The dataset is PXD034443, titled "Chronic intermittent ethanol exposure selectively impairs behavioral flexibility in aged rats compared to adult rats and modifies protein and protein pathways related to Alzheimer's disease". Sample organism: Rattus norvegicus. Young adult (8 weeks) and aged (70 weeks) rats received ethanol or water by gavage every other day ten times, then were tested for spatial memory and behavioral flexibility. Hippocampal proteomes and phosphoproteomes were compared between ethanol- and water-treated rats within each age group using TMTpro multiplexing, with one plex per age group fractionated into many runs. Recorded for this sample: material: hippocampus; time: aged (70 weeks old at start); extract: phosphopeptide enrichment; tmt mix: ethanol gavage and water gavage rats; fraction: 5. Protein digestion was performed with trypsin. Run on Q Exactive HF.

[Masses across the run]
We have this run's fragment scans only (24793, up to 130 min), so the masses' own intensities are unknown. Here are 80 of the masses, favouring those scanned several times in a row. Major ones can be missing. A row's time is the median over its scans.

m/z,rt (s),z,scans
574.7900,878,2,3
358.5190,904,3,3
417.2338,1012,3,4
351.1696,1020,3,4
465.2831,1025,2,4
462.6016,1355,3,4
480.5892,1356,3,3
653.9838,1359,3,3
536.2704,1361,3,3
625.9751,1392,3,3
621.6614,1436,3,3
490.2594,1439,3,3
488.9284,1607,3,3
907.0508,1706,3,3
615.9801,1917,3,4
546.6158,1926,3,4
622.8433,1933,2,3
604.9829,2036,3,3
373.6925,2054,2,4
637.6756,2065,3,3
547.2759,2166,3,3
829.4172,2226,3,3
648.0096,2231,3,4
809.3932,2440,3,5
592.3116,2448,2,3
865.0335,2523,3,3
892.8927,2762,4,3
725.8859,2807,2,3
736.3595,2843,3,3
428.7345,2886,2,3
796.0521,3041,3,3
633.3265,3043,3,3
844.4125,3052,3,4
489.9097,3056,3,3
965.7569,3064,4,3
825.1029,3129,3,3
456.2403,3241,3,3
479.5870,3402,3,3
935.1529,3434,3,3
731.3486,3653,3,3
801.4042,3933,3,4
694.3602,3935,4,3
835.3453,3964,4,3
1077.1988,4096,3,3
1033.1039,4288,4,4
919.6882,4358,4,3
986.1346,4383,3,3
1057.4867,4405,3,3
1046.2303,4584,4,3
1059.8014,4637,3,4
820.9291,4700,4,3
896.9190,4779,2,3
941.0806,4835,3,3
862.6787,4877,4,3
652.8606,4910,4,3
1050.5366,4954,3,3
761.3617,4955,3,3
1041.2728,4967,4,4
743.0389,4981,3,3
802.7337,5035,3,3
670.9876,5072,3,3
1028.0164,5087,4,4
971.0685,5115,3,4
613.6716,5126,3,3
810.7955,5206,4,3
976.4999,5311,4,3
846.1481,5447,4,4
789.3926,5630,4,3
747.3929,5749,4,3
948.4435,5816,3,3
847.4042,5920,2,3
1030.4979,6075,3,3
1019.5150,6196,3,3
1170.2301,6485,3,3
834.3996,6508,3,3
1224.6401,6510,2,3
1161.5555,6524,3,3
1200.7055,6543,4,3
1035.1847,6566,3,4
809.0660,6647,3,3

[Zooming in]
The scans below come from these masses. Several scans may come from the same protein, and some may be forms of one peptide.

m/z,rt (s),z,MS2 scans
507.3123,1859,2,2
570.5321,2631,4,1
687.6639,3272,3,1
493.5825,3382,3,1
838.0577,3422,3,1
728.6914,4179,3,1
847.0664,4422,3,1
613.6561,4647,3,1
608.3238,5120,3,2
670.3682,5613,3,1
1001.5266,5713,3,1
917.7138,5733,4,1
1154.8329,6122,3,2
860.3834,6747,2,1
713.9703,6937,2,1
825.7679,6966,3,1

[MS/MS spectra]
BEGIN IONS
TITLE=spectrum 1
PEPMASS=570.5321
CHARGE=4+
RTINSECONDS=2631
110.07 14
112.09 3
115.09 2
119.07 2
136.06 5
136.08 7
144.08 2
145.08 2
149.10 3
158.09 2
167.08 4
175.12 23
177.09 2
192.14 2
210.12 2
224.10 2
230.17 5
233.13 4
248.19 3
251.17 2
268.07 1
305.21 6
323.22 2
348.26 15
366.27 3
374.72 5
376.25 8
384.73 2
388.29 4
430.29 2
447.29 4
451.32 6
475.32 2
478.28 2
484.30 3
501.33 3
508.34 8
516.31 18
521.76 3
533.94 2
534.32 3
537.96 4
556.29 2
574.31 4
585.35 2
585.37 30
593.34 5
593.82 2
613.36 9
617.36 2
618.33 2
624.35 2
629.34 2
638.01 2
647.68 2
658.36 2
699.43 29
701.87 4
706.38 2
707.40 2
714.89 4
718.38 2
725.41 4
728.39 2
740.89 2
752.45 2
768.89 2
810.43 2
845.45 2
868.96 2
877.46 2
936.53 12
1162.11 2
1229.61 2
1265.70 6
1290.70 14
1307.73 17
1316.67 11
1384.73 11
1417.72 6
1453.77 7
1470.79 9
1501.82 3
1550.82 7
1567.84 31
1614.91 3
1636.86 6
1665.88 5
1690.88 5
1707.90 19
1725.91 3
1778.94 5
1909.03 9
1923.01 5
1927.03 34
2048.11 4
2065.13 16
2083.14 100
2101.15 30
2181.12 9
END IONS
Ranked matches: {"[TMTpro]-AAS[Phospho]PYSQRPAS[Phospho]PTAVRR": 0.95}
From: Plakophilin 4 (Pkp4, F1M2K6)
Fragment ions: [(1567.84, "y_14-H3PO4"), (699.43, "y_6"), (175.12, "y_1"), (516.31, "b_3-H3PO4"), (1307.73, "y_12-H3PO4"), (348.26, "a_1"), (936.53, "y_9-H3PO4"), (1470.79, "y_13-H3PO4"), (613.36, "b_4-H3PO4"), (376.25, "b_1"), (136.08, "imm. Y"), (305.21, "cleaved tag"), (574.31, "b_8-H3PO4²⁺"), (447.29, "b_2"), (484.30, "y_4-NH3"), (501.33, "y_4"), (112.09, "imm. R-NH3"), (251.17, "y_4²⁺"), (384.73, "y_7-H3PO4²⁺"), (158.09, "y_1-NH3"), (430.29, "y_3"), (585.35, "y_5-NH3"), (658.36, "b_10-H3PO4²⁺")]

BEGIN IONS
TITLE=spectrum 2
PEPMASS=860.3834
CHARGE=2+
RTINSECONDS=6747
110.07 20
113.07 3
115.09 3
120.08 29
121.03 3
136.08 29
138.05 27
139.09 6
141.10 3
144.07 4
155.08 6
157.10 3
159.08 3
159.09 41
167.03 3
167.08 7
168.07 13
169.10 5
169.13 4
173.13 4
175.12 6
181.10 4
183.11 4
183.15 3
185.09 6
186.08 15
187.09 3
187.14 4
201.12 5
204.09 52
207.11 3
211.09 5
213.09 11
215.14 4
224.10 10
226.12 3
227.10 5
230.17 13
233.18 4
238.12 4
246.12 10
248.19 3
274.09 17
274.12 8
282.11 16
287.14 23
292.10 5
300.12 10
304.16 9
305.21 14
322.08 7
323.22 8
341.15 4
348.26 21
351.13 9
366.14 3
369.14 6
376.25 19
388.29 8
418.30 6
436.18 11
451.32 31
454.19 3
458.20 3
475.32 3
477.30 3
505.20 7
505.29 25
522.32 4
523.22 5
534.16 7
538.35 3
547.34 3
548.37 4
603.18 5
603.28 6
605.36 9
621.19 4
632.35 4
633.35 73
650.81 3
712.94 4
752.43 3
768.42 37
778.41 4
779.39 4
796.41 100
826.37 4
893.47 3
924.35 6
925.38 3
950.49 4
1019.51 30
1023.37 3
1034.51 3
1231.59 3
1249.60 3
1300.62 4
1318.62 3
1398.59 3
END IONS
Ranked matches: {"[TMTpro]-AEQYPGS[Phospho]PDSWV": 0.98}
From: Plakophilin 4 (Pkp4, F1M2K6)
Fragment ions: [(796.41, "b_4"), (633.35, "b_3"), (159.09, "imm. W"), (768.42, "a_4"), (1019.51, "b_7-H3PO4"), (136.08, "imm. Y"), (505.29, "b_2"), (348.26, "a_1"), (376.25, "b_1"), (282.11, "internal PDS-H2O"), (305.21, "cleaved tag"), (300.12, "internal PDS"), (605.36, "a_3"), (304.16, "y_2"), (322.08, "internal PGS[Phospho]"), (534.16, "internal PGS[Phospho]PD"), (603.28, "y_5"), (924.35, "y_8"), (950.49, "b_6"), (826.37, "y_8-H3PO4"), (778.41, "b_4-H2O"), (621.19, "internal PGS[Phospho]PDS"), (779.39, "b_4-NH3"), (1398.59, "b_10-H2O"), (1318.62, "b_10-H3PO4"), (1231.59, "b_9-H3PO4"), (477.30, "a_2"), (893.47, "b_5")]

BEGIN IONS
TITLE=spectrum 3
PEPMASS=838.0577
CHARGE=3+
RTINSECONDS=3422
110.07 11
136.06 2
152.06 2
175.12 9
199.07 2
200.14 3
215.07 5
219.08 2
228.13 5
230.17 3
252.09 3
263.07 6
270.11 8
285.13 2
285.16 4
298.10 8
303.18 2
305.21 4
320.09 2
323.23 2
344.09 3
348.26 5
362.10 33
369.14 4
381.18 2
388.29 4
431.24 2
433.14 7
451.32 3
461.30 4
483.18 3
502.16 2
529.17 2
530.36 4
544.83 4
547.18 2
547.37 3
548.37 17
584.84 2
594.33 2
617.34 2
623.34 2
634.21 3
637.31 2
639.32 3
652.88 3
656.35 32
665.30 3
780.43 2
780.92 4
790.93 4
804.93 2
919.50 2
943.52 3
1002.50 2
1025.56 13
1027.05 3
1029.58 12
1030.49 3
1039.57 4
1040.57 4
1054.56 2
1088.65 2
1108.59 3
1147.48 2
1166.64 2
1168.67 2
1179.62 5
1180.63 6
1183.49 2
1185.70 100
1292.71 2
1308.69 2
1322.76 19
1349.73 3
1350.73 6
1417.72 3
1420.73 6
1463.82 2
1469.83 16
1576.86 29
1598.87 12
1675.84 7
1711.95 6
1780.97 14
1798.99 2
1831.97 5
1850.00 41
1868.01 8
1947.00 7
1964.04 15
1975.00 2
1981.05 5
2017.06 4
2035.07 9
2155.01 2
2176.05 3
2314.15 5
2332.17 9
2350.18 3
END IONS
Ranked matches: {"[Acetyl]-GDM[Oxidation]ANSS[Phospho]IEFHPK[TMTpro]PQQQR": 0.85, "[Acetyl]-GDM[Oxidation]ANS[Phospho]SIEFHPK[TMTpro]PQQQR": 0.15}
The doubt is over which residue is modified.
From: Plasma membrane calcium-transporting ATPase 3 (Atp2b3, Q64568)
Fragment ions (best match): [(1185.70, "y_7"), (362.10, "b_3"), (656.35, "y_5"), (1322.76, "y_8"), (1469.83, "y_9"), (1780.97, "y_12-H3PO4"), (1598.87, "y_10"), (110.07, "imm. H"), (175.12, "y_1"), (1868.01, "y_13-H3PO4"), (298.10, "b_3-CH4SO"), (433.14, "b_4"), (263.07, "internal DM[Oxidation]"), (1711.95, "y_11"), (215.07, "b_2"), (369.14, "b_4-CH4SO"), (790.93, "y_10-H2O²⁺"), (544.83, "y_6²⁺"), (305.21, "cleaved tag"), (530.36, "internal PK[TMTpro]"), (639.32, "y_5-NH3"), (1027.05, "y_15-H3PO4²⁺"), (634.21, "b_6"), (483.18, "b_5-CH4SO"), (344.09, "b_3-H2O"), (1168.67, "y_7-NH3"), (547.18, "b_5"), (219.08, "internal M[Oxidation]A"), (584.84, "y_7-NH3²⁺"), (303.18, "y_2"), (529.17, "b_5-H2O"), (1088.65, "y_6"), (285.13, "internal FH"), (431.24, "y_3")]

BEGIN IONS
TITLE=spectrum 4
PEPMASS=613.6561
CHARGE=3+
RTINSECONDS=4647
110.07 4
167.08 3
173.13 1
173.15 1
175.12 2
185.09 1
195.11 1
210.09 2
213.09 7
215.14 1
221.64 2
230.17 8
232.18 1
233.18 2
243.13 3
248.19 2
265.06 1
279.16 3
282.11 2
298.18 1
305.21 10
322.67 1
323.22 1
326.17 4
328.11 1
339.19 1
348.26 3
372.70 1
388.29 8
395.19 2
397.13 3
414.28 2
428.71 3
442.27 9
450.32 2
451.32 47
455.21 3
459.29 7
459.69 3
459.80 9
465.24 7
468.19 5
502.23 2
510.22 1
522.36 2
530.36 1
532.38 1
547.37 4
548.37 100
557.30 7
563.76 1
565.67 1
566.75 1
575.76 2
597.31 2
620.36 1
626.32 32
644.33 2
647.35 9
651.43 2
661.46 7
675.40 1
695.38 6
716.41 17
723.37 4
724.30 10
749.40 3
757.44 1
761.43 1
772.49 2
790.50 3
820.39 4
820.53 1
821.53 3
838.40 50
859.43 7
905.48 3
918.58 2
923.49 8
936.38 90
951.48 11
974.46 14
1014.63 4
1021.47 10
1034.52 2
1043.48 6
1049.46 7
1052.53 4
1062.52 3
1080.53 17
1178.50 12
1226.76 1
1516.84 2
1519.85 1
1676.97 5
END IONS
Ranked matches: {"[TMTpro]-HDS[Phospho]PDLELPK[TMTpro]": 0.99}
From: BUD13 homolog (Bud13, Q4QQU1)
Fragment ions: [(548.37, "y_2"), (936.38, "b_5"), (838.40, "b_5-H3PO4"), (451.32, "y_1"), (626.32, "b_3-H3PO4"), (1080.53, "b_7-H3PO4"), (1178.50, "b_7"), (951.48, "b_6-H3PO4"), (305.21, "cleaved tag"), (724.30, "b_3"), (1021.47, "a_6"), (442.27, "b_1"), (1049.46, "b_6"), (213.09, "internal PD"), (557.30, "b_2"), (661.46, "y_3"), (723.37, "b_4-H3PO4"), (110.07, "imm. H"), (326.17, "internal PDL"), (243.13, "internal LE"), (790.50, "y_4"), (455.21, "internal PDLE"), (459.69, "b_5-H2O²⁺"), (221.64, "b_1²⁺"), (414.28, "a_1"), (772.49, "y_4-H2O"), (597.31, "b_8-H3PO4²⁺"), (185.09, "internal PD-CO"), (265.06, "internal S[Phospho]P"), (215.14, "internal LE-CO"), (530.36, "y_2-H2O")]

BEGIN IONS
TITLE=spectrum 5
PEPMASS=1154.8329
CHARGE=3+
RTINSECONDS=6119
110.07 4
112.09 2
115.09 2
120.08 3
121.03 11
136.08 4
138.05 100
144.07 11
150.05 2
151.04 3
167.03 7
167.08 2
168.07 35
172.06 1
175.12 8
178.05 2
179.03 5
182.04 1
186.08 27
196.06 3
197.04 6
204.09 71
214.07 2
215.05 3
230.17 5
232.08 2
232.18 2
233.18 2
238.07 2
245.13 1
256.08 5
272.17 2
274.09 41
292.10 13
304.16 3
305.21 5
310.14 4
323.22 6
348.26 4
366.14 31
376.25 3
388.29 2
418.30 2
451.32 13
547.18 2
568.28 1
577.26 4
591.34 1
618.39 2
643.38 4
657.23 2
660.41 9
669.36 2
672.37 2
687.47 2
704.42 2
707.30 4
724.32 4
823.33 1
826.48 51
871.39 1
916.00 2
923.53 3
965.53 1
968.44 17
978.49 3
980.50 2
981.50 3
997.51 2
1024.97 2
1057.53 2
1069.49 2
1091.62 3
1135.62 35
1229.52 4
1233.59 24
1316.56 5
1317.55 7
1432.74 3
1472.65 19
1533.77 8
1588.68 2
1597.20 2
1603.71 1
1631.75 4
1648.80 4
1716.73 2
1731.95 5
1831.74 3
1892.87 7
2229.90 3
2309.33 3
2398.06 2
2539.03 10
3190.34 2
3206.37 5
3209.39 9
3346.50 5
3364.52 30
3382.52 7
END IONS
Ranked matches: {"[TMTpro]-AQRPS[Phospho]PPDPWDDEDGVSC[Carbamidomethyl]TPFFGSEER": 0.99}
From: PHD and RING finger domain-containing protein 1 (Phrf1, Q63625)
Fragment ions: [(826.48, "b_5-H3PO4"), (1135.62, "b_8-H3PO4"), (1233.59, "b_8"), (1472.65, "y_13"), (968.44, "y_8"), (2539.03, "y_22"), (660.41, "b_3"), (1533.77, "b_11-H3PO4"), (175.12, "y_1"), (1892.87, "b_14-H3PO4"), (1317.55, "y_11 iso1"), (305.21, "cleaved tag"), (1316.56, "y_11"), (643.38, "b_3-NH3"), (577.26, "y_5"), (1229.52, "y_10"), (1648.80, "b_12-H3PO4"), (1631.75, "b_11"), (724.32, "y_6"), (310.14, "internal PPD"), (348.26, "a_1"), (707.30, "y_6-NH3"), (1831.74, "y_16"), (2229.90, "y_19"), (376.25, "b_1"), (304.16, "y_2"), (120.08, "imm. F"), (923.53, "b_6-H3PO4"), (1069.49, "y_9"), (1024.97, "b_16-H3PO4²⁺"), (1716.73, "y_15"), (112.09, "imm. R-NH3"), (871.39, "y_7")]

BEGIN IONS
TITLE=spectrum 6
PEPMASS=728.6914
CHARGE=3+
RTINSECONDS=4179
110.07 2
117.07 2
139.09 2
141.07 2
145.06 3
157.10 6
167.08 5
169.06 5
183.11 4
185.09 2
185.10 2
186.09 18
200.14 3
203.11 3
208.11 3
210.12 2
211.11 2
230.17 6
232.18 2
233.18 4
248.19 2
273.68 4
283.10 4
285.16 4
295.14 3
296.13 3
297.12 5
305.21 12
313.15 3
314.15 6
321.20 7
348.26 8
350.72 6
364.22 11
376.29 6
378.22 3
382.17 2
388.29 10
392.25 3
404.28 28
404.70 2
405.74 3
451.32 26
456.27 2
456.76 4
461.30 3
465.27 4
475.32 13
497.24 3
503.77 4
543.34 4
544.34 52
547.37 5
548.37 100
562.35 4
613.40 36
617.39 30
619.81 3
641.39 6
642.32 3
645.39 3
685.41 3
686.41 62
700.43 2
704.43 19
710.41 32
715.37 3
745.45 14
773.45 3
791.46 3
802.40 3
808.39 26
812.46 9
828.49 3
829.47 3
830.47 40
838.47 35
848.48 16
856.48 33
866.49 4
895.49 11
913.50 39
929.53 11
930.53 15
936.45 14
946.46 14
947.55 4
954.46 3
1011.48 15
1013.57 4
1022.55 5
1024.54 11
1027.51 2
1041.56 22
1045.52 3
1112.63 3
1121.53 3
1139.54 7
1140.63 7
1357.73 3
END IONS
Ranked matches: {"[TMTpro]-VAS[Phospho]PSQGQVGSSS[Phospho]PK[TMTpro]": 0.99}
From: Plakophilin 4 (Pkp4, F1M2K6)
Fragment ions: [(548.37, "y_2"), (544.34, "b_3-H3PO4"), (913.50, "b_7-H3PO4"), (856.48, "b_6-H3PO4"), (617.39, "y_3-H3PO4"), (404.28, "b_1"), (808.39, "b_5-H2O"), (451.32, "y_1"), (1041.56, "b_8-H3PO4"), (704.43, "y_4-H3PO4"), (186.09, "internal QG"), (848.48, "y_6-H3PO4"), (1011.48, "b_7"), (936.45, "b_6-H2O"), (946.46, "y_6"), (475.32, "b_2"), (305.21, "cleaved tag"), (1139.54, "b_8"), (1140.63, "b_9-H3PO4"), (376.29, "a_1"), (314.15, "internal QGQ"), (157.10, "internal VG"), (641.39, "b_4-H3PO4"), (167.08, "internal PS-H2O"), (285.16, "internal GQV"), (947.55, "y_7-H3PO4"), (802.40, "y_4"), (642.32, "b_3"), (954.46, "b_6"), (313.15, "internal PSQ"), (145.06, "internal GS"), (1121.53, "b_8-H2O"), (1045.52, "y_7"), (295.14, "internal PSQ-H2O"), (715.37, "y_3"), (791.46, "y_5-H3PO4"), (185.09, "internal PS"), (1027.51, "y_7-H2O"), (117.07, "internal GS-CO")]

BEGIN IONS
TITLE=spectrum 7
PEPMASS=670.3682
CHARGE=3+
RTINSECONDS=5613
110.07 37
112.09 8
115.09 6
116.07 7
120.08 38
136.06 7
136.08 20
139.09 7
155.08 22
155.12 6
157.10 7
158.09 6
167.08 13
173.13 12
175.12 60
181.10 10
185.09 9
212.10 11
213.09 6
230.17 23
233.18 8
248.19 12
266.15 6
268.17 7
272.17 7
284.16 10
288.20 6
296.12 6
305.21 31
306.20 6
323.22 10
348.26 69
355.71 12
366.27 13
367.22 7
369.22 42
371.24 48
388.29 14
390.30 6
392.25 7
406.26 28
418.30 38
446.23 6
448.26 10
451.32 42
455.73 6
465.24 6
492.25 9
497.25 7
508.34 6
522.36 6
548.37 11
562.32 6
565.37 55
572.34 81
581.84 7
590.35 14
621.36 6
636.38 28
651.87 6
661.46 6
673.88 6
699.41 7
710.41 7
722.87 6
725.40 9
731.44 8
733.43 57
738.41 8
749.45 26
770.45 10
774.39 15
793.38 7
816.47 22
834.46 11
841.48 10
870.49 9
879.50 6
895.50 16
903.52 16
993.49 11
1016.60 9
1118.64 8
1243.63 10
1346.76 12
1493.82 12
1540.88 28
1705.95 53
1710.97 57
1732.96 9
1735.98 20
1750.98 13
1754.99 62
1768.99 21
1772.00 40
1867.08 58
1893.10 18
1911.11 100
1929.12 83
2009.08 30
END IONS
Ranked matches: {"[TMTpro]-LFPSPGLPTRTS[Phospho]PVR": 0.85, "[TMTpro]-LFPSPGLPTRT[Phospho]SPVR": 0.05}
The doubt is over which residue is modified.
From: Patatin-like phospholipase domain containing 6 (Pnpla6, M0R715)
Fragment ions (best match): [(175.12, "y_1"), (565.37, "b_2"), (371.24, "y_3"), (418.30, "b_1"), (120.08, "imm. F"), (305.21, "cleaved tag"), (2009.08, "prec"), (1540.88, "b_12-H3PO4"), (749.45, "b_4"), (903.52, "b_6"), (895.50, "y_8-H3PO4"), (1493.82, "y_14-H3PO4"), (1346.76, "y_13-H3PO4"), (993.49, "y_8"), (448.26, "y_8-H3PO4²⁺"), (1243.63, "y_11-NH3"), (1016.60, "b_7"), (112.09, "imm. R-NH3"), (731.44, "b_4-H2O"), (497.25, "y_8²⁺"), (581.84, "y_11-H3PO4²⁺"), (268.17, "internal PGL"), (158.09, "y_1-NH3"), (673.88, "y_13-H3PO4²⁺"), (390.30, "a_1"), (722.87, "y_13²⁺")]

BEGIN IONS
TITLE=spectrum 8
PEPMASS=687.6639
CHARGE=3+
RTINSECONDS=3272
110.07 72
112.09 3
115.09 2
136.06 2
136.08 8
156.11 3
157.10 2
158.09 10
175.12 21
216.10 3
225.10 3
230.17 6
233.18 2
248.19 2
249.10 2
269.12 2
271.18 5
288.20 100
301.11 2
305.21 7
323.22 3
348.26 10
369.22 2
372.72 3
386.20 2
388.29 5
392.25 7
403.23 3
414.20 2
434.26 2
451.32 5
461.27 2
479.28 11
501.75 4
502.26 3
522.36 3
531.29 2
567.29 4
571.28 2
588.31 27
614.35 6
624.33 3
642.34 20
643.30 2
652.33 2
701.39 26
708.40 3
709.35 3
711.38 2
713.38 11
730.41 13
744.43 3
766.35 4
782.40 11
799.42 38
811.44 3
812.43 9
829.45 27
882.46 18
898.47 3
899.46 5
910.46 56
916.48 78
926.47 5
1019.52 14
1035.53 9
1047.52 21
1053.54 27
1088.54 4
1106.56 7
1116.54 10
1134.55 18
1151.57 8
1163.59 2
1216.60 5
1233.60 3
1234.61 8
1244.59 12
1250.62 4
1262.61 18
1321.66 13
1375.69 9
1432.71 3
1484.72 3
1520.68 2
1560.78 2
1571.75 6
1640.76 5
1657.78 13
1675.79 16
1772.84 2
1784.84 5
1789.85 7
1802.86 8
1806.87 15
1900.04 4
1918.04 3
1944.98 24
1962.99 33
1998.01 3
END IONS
Ranked matches: {"[TMTpro]-SSYAS[Phospho]QHSQLGQDLR": 0.99}
From: Plakophilin 4 (Pkp4, F1M2K6)
Fragment ions: [(288.20, "y_2"), (916.48, "y_8"), (110.07, "imm. H"), (910.46, "b_6-H3PO4"), (1053.54, "y_9"), (829.45, "y_7"), (588.31, "y_5"), (701.39, "y_6"), (1047.52, "b_7-H3PO4"), (175.12, "y_1"), (642.34, "b_3"), (1262.61, "b_9-H3PO4"), (1134.55, "b_8-H3PO4"), (1675.79, "b_13-H3PO4"), (1321.66, "y_12-H3PO4"), (479.28, "b_2"), (782.40, "b_5-H3PO4"), (713.38, "b_4"), (158.09, "y_1-NH3"), (812.43, "y_7-NH3"), (1035.53, "y_9-H2O"), (1375.69, "b_10-H3PO4"), (136.08, "imm. Y"), (392.25, "b_1"), (305.21, "cleaved tag"), (614.35, "a_3"), (1571.75, "y_14-H3PO4"), (271.18, "y_2-NH3"), (899.46, "y_8-NH3"), (1250.62, "y_11-H3PO4"), (1432.71, "b_11-H3PO4"), (112.09, "imm. R-NH3"), (216.10, "internal SQ"), (898.47, "y_8-H2O"), (403.23, "y_3"), (811.44, "y_7-H2O"), (1484.72, "y_13-H3PO4"), (624.33, "b_3-H2O"), (225.10, "internal HS"), (1163.59, "y_10-H2O"), (1560.78, "b_12-H3PO4"), (414.20, "internal LGQD"), (571.28, "y_5-NH3"), (531.29, "y_4"), (301.11, "internal GQD"), (461.27, "b_2-H2O"), (386.20, "y_3-NH3")]

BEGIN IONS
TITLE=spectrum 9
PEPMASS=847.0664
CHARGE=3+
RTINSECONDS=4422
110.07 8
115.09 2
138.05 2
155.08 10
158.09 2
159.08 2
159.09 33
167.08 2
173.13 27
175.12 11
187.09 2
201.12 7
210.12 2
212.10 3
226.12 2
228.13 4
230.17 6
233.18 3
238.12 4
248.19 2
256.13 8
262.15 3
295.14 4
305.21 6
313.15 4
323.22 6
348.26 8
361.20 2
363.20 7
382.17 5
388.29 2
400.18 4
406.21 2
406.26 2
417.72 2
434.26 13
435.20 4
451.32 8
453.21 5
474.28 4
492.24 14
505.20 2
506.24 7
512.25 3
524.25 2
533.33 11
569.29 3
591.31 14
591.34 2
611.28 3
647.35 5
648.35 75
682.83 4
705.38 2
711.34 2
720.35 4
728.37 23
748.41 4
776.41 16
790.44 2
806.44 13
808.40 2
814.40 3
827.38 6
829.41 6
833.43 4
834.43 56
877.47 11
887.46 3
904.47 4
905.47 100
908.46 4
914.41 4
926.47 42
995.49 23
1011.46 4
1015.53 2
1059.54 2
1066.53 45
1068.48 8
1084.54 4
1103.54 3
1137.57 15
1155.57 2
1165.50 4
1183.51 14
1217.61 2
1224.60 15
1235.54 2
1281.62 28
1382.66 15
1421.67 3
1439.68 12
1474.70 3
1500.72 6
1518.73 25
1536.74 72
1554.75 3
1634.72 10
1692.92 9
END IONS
Ranked matches: {"[TMTpro]-EVDWAPGTGSAAS[Phospho]PTHVETSR": 0.99}
From: Amine oxidase (Maoa, A0A8I6AT92)
Fragment ions: [(905.47, "b_5"), (648.35, "b_3"), (1536.74, "y_16-H3PO4"), (834.43, "b_4"), (1066.53, "y_10-H3PO4"), (926.47, "y_8"), (159.09, "imm. W"), (1281.62, "y_13-H3PO4"), (728.37, "y_6"), (995.49, "y_9-H3PO4"), (1137.57, "y_11-H3PO4"), (1382.66, "y_14-H3PO4"), (1224.60, "y_12-H3PO4"), (492.24, "y_4"), (591.31, "y_5"), (434.26, "b_1"), (806.44, "a_4"), (1439.68, "y_15-H3PO4"), (533.33, "b_2"), (877.47, "a_5"), (175.12, "y_1"), (155.08, "internal PG"), (1634.72, "y_16"), (110.07, "imm. H"), (256.13, "internal PGT"), (363.20, "y_3"), (305.21, "cleaved tag"), (829.41, "y_7"), (400.18, "internal PGTGS"), (313.15, "internal PGTG"), (720.35, "y_15-H3PO4²⁺"), (238.12, "internal PGT-H2O"), (908.46, "y_8-H2O"), (569.29, "y_11-H3PO4²⁺"), (887.46, "b_5-H2O"), (262.15, "y_2"), (814.40, "prec-H3PO4³⁺"), (406.26, "a_1"), (226.12, "internal APG"), (159.08, "internal GT"), (1059.54, "b_7"), (1217.61, "b_9"), (1235.54, "y_11"), (158.09, "y_1-NH3"), (711.34, "y_6-NH3"), (406.21, "y_7-H2O²⁺")]

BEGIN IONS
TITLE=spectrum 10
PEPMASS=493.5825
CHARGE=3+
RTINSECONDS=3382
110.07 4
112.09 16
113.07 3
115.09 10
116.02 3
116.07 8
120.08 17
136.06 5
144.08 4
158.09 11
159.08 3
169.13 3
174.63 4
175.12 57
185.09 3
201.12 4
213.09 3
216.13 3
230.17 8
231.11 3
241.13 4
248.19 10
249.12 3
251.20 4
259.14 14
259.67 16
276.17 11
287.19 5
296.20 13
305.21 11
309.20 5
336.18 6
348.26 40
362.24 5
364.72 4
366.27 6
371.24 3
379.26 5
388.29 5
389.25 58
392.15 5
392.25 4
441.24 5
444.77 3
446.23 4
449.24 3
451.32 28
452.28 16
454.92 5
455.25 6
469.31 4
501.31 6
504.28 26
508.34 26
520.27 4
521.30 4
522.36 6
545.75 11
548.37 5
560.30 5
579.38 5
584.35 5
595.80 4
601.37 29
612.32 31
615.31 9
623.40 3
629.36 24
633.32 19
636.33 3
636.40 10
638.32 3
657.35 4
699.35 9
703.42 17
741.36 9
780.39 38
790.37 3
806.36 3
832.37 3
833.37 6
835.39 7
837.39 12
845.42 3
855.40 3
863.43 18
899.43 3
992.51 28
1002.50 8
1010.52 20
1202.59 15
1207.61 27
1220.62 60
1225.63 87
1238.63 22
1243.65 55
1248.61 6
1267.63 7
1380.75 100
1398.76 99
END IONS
Ranked matches: {"[TMTpro]-GRT[Phospho]FEDITR": 0.99}
From: Solute carrier family 2, facilitated glucose transporter member 3 (Slc2a3, Q07647)
Fragment ions: [(389.25, "y_3"), (175.12, "y_1"), (780.39, "y_6"), (601.37, "b_3-H3PO4"), (992.51, "b_6-H3PO4"), (504.28, "y_4"), (633.32, "y_5"), (863.43, "y_7-H3PO4"), (120.08, "imm. F"), (259.67, "b_2²⁺"), (112.09, "imm. R-NH3"), (259.14, "y_2-NH3"), (158.09, "y_1-NH3"), (545.75, "b_6²⁺"), (305.21, "cleaved tag"), (276.17, "y_2"), (699.35, "b_3"), (615.31, "y_5-H2O"), (501.31, "b_2-NH3"), (362.24, "b_1"), (392.15, "internal FED"), (371.24, "y_3-H2O")]

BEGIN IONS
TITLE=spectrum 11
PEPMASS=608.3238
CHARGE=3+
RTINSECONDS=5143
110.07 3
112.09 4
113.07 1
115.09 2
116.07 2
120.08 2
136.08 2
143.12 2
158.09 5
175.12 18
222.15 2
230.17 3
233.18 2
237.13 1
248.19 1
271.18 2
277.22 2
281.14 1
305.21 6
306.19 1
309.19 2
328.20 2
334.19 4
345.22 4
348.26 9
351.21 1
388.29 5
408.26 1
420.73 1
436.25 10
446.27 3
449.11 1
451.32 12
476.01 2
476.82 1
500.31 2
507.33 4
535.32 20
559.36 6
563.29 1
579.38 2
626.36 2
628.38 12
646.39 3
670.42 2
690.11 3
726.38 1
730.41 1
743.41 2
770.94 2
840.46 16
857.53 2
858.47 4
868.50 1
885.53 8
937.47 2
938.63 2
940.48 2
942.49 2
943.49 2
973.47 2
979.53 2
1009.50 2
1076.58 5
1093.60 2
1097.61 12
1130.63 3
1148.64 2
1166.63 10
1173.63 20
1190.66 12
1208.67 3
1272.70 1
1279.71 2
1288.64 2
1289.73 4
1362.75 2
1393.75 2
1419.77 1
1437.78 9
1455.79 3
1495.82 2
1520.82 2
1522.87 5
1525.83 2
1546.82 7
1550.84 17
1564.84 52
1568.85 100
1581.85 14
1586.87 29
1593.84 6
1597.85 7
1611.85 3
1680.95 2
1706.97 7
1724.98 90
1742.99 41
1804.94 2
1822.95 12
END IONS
Ranked matches: {"[TMTpro]-MVPPRPDS[Phospho]LTGLR": 0.99}
From: Plakophilin 4 (Pkp4, F1M2K6)
Fragment ions: [(535.32, "b_2"), (175.12, "y_1"), (840.46, "y_8-H3PO4"), (628.38, "y_6-H3PO4"), (1190.66, "y_11-H3PO4"), (1097.61, "b_7"), (1822.95, "prec"), (1166.63, "b_8-H3PO4"), (436.25, "b_1"), (1437.78, "b_11-H3PO4"), (885.53, "b_5"), (305.21, "cleaved tag"), (559.36, "y_5"), (158.09, "y_1-NH3"), (112.09, "imm. R-NH3"), (345.22, "y_3"), (507.33, "a_2"), (1289.73, "y_12-H3PO4"), (446.27, "y_4"), (857.53, "a_5"), (743.41, "y_7-H3PO4"), (1279.71, "b_9-H3PO4"), (1288.64, "y_11"), (1093.60, "y_10-H3PO4"), (271.18, "y_2-NH3"), (328.20, "y_3-NH3"), (420.73, "y_8-H3PO4²⁺"), (351.21, "internal PPR"), (868.50, "b_5-NH3"), (563.29, "internal PPRPD"), (408.26, "a_1")]

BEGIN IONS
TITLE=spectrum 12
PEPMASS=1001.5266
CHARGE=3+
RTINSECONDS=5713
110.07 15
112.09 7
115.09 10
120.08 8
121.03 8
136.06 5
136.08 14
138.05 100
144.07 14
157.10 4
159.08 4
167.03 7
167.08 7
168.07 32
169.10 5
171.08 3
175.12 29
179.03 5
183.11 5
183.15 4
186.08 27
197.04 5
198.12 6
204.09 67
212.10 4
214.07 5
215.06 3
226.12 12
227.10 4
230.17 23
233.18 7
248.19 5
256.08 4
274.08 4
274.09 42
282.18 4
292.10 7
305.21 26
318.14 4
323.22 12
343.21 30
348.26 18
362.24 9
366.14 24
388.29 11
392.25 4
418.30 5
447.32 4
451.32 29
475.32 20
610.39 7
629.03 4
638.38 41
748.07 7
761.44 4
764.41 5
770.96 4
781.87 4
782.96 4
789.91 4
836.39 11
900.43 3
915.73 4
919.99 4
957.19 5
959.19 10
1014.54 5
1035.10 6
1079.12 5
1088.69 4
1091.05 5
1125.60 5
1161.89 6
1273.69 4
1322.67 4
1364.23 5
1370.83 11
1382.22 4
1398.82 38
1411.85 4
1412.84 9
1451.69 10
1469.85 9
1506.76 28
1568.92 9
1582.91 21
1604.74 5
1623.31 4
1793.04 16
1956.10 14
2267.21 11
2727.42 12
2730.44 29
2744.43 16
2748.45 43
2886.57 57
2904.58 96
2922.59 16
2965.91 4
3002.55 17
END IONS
Ranked matches: {"[TMTpro]-GLYPGSSK[TMTpro]PSPIYISSYSS[Phospho]PAR": 0.40, "[TMTpro]-GLYPGSSK[TMTpro]PSPIYIS[Phospho]SYSSPAR": 0.20, "[TMTpro]-GLYPGSSK[TMTpro]PSPIYISS[Phospho]YSSPAR": 0.20, "[TMTpro]-GLYPGSSK[TMTpro]PSPIYISSYS[Phospho]SPAR": 0.10}
The doubt is over which residue is modified.
From: Plakophilin 4 (Pkp4, F1M2K6)
Fragment ions (best match): [(638.38, "b_3"), (1398.82, "b_8"), (343.21, "y_3"), (2730.44, "b_21-H3PO4"), (175.12, "y_1"), (1506.76, "y_14-H3PO4"), (305.21, "cleaved tag"), (1582.91, "b_10"), (475.32, "b_2"), (3002.55, "prec"), (1793.04, "b_12"), (1956.10, "b_13"), (136.08, "imm. Y"), (1370.83, "a_8"), (836.39, "y_8-H3PO4"), (2267.21, "y_19-H3PO4"), (362.24, "b_1"), (610.39, "a_3"), (112.09, "imm. R-NH3"), (1035.10, "b_14²⁺"), (1604.74, "y_14"), (1322.67, "y_12-H3PO4"), (447.32, "a_2"), (761.44, "internal PGSSK[TMTpro]"), (782.96, "b_10-H2O²⁺"), (318.14, "internal YPG")]

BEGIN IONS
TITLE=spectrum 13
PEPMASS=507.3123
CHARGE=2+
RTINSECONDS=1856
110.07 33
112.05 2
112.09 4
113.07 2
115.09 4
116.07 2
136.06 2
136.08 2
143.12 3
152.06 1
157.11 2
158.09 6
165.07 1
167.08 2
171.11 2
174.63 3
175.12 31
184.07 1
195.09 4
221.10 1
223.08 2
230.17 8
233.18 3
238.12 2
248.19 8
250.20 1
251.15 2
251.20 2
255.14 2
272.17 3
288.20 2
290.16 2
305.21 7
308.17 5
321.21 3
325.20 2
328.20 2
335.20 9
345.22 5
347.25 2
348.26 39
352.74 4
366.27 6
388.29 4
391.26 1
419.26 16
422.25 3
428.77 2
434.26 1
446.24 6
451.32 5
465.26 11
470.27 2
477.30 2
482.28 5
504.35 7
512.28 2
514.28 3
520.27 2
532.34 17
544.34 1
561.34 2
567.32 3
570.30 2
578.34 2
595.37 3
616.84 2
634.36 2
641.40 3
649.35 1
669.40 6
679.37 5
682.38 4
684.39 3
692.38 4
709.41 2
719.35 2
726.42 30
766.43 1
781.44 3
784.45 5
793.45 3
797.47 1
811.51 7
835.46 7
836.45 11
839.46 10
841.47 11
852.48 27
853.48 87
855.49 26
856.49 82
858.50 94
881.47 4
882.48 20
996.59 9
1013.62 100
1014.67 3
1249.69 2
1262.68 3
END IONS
Ranked matches: none found

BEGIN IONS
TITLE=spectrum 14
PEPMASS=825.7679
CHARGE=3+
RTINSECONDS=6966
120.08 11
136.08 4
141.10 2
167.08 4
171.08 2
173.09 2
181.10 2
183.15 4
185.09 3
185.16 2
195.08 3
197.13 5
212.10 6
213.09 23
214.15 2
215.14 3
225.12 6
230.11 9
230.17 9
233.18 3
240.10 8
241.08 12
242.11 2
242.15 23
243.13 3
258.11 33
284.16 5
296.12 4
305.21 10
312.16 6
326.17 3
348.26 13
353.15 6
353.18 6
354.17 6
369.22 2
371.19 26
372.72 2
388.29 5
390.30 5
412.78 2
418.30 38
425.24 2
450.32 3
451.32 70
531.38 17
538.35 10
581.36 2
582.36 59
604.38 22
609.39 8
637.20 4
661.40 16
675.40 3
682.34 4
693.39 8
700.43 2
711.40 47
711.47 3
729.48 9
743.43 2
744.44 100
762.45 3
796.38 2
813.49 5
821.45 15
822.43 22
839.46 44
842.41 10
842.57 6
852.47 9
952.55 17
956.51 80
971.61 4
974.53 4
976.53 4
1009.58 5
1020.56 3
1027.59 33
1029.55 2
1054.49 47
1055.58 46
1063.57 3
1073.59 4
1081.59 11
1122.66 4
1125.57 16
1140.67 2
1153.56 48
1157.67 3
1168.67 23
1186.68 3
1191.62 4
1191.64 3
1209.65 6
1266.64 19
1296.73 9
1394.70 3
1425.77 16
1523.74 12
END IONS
Ranked matches: {"[TMTpro]-LWGT[Phospho]PDVIQEIQEMK[TMTpro]": 0.99}
From: Solute carrier family 2, facilitated glucose transporter member 3 (Slc2a3, Q07647)
Fragment ions: [(744.44, "b_4-H3PO4"), (956.51, "b_6-H3PO4"), (451.32, "y_1"), (582.36, "y_2"), (1153.56, "b_7"), (1054.49, "b_6"), (711.40, "y_3"), (1055.58, "b_7-H3PO4"), (839.46, "y_4"), (418.30, "b_1"), (258.11, "internal QE"), (371.19, "internal IQE"), (1168.67, "b_8-H3PO4"), (213.09, "internal PD"), (242.15, "internal IQ"), (604.38, "b_2"), (822.43, "y_4-NH3"), (1266.64, "b_8"), (952.55, "y_5"), (661.40, "b_3"), (1125.57, "a_7"), (1425.77, "b_10-H3PO4"), (821.45, "y_4-H2O"), (1523.74, "b_10"), (1081.59, "y_6"), (305.21, "cleaved tag"), (842.41, "b_4"), (230.11, "internal QE-CO"), (1296.73, "b_9-H3PO4"), (240.10, "internal QE-H2O"), (693.39, "y_3-H2O"), (1209.65, "y_7"), (353.18, "internal IQE-H2O"), (225.12, "internal EI-H2O"), (312.16, "internal PDV"), (390.30, "a_1"), (682.34, "internal PDVIQE"), (215.14, "internal EI-CO"), (243.13, "internal EI"), (185.09, "internal PD-CO"), (1191.64, "y_7-H2O"), (1063.57, "y_6-H2O"), (1394.70, "b_9"), (214.15, "internal IQ-CO"), (425.24, "internal PDVI")]

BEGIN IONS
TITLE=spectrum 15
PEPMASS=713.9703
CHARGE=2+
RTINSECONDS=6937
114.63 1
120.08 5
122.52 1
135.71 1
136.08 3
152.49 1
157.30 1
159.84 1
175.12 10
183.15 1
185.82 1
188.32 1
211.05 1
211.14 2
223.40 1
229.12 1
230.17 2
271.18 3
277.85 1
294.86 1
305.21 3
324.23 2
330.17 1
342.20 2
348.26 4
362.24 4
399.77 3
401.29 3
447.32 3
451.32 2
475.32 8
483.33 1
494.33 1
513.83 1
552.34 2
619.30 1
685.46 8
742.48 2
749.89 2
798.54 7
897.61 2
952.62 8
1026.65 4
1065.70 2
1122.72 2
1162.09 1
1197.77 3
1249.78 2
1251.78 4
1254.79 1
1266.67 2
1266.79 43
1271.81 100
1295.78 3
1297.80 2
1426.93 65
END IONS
Ranked matches: {"[TMTpro]-GLPILVELLR": 0.99}
From: Plakophilin 4 (Pkp4, F1M2K6)
Fragment ions: [(1426.93, "prec"), (175.12, "y_1"), (475.32, "b_2"), (952.62, "y_8"), (685.46, "b_4"), (798.54, "b_5"), (1026.65, "b_7"), (362.24, "b_1"), (401.29, "y_3"), (447.32, "a_2"), (305.21, "cleaved tag"), (271.18, "y_2-NH3"), (897.61, "b_6"), (742.48, "y_6"), (1065.70, "y_9")]

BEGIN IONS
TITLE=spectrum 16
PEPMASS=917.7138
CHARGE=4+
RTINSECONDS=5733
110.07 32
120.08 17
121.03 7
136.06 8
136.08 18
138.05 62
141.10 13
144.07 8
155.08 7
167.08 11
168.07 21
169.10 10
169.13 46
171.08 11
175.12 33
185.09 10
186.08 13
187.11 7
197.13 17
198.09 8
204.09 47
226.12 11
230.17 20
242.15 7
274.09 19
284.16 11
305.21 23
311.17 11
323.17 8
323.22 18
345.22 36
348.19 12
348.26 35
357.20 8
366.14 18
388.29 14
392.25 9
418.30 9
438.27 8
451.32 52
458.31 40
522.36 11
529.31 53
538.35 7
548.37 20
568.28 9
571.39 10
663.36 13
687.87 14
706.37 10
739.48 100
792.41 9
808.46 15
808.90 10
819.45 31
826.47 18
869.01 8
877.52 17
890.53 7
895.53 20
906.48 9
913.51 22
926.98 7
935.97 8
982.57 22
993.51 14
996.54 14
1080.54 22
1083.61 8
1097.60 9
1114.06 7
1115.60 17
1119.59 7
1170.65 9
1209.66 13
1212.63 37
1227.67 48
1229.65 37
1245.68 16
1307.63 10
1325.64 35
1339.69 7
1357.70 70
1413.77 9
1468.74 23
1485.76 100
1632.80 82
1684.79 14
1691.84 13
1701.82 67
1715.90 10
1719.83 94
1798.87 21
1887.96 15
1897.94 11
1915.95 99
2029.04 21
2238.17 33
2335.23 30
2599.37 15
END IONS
Ranked matches: {"[TMTpro]-SHPSLSTTNQQM[Oxidation]SPVIQSVGSTSSS[Phospho]PALLGIR": 0.95}
From: Plakophilin 4 (Pkp4, F1M2K6)
Fragment ions: [(739.48, "y_7"), (1485.76, "b_11"), (1915.95, "b_15"), (1719.83, "b_13"), (1632.80, "b_12"), (1357.70, "b_10"), (1701.82, "b_13-H2O"), (529.31, "b_2"), (1227.67, "y_13-H3PO4"), (169.13, "internal PV-CO"), (458.31, "y_4"), (1229.65, "b_9"), (345.22, "y_3"), (1325.64, "y_13"), (175.12, "y_1"), (110.07, "imm. H"), (1468.74, "b_11-NH3"), (305.21, "cleaved tag"), (982.57, "y_10-H3PO4"), (1080.54, "y_10"), (913.51, "b_6"), (2029.04, "b_16"), (1798.87, "b_14-H2O"), (895.53, "y_9-H3PO4"), (826.47, "b_5"), (197.13, "internal PV"), (1115.60, "b_8"), (1887.96, "a_15"), (808.46, "b_5-H2O"), (993.51, "y_9"), (996.54, "b_7-H2O"), (1691.84, "a_13"), (141.10, "internal PA-CO"), (348.19, "b_4-H2O²⁺"), (284.16, "internal SPV"), (167.08, "internal PS-H2O"), (1897.94, "b_15-H2O"), (571.39, "y_5"), (169.10, "internal PA"), (1307.63, "y_13-H2O"), (185.09, "internal PS"), (906.48, "y_8"), (1413.77, "y_15-H3PO4"), (1097.60, "b_8-H2O"), (1170.65, "y_12-H3PO4"), (392.25, "b_1"), (357.20, "b_4²⁺"), (438.27, "internal PVIQ"), (1083.61, "y_11-H3PO4"), (1339.69, "b_10-H2O"), (187.11, "internal SV"), (242.15, "internal IQ")]

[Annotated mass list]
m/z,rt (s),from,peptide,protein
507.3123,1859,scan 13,not assigned,-
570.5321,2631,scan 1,[TMTpro]-AAS[Phospho]PYSQRPAS[Phospho]PTAVRR,Pkp4
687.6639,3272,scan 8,[TMTpro]-SSYAS[Phospho]QHSQLGQDLR,Pkp4
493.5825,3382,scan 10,[TMTpro]-GRT[Phospho]FEDITR,Slc2a3
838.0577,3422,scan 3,[Acetyl]-GDM[Oxidation]ANSS[Phospho]IEFHPK[TMTpro]PQQQR (site uncertain),Atp2b3
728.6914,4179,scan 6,[TMTpro]-VAS[Phospho]PSQGQVGSSS[Phospho]PK[TMTpro],Pkp4
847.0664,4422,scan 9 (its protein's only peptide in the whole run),[TMTpro]-EVDWAPGTGSAAS[Phospho]PTHVETSR,Maoa (rests on one peptide)
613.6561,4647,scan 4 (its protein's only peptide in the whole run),[TMTpro]-HDS[Phospho]PDLELPK[TMTpro],Bud13 (rests on one peptide)
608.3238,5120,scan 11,[TMTpro]-MVPPRPDS[Phospho]LTGLR,Pkp4
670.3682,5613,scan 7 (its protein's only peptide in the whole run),[TMTpro]-LFPSPGLPTRTS[Phospho]PVR (site uncertain),Pnpla6 (rests on one peptide)
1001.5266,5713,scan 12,[TMTpro]-GLYPGSSK[TMTpro]PSPIYISSYSS[Phospho]PAR (site uncertain),Pkp4
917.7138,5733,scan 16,[TMTpro]-SHPSLSTTNQQM[Oxidation]SPVIQSVGSTSSS[Phospho]PALLGIR,Pkp4
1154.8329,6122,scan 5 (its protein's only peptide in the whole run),[TMTpro]-AQRPS[Phospho]PPDPWDDEDGVSC[Carbamidomethyl]TPFFGSEER,Phrf1 (rests on one peptide)
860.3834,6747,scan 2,[TMTpro]-AEQYPGS[Phospho]PDSWV,Pkp4
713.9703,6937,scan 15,[TMTpro]-GLPILVELLR,Pkp4
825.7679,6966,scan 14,[TMTpro]-LWGT[Phospho]PDVIQEIQEMK[TMTpro],Slc2a3

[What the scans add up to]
- Scans 1, 2, 6, 8, 11, 12, 15 and 16: 8 peptides of Plakophilin 4 (Pkp4, F1M2K6). These scans cover residues 226-242, 280-294, 330-357, 828-837, 980-1011, 1037-1058 and 1135-1146 of its 1146 residues.
- Scans 10 and 14: 2 peptides of Solute carrier family 2, facilitated glucose transporter member 3 (Slc2a3, Q07647). These scans cover residues 229-243 and 455-463 of its 493 residues.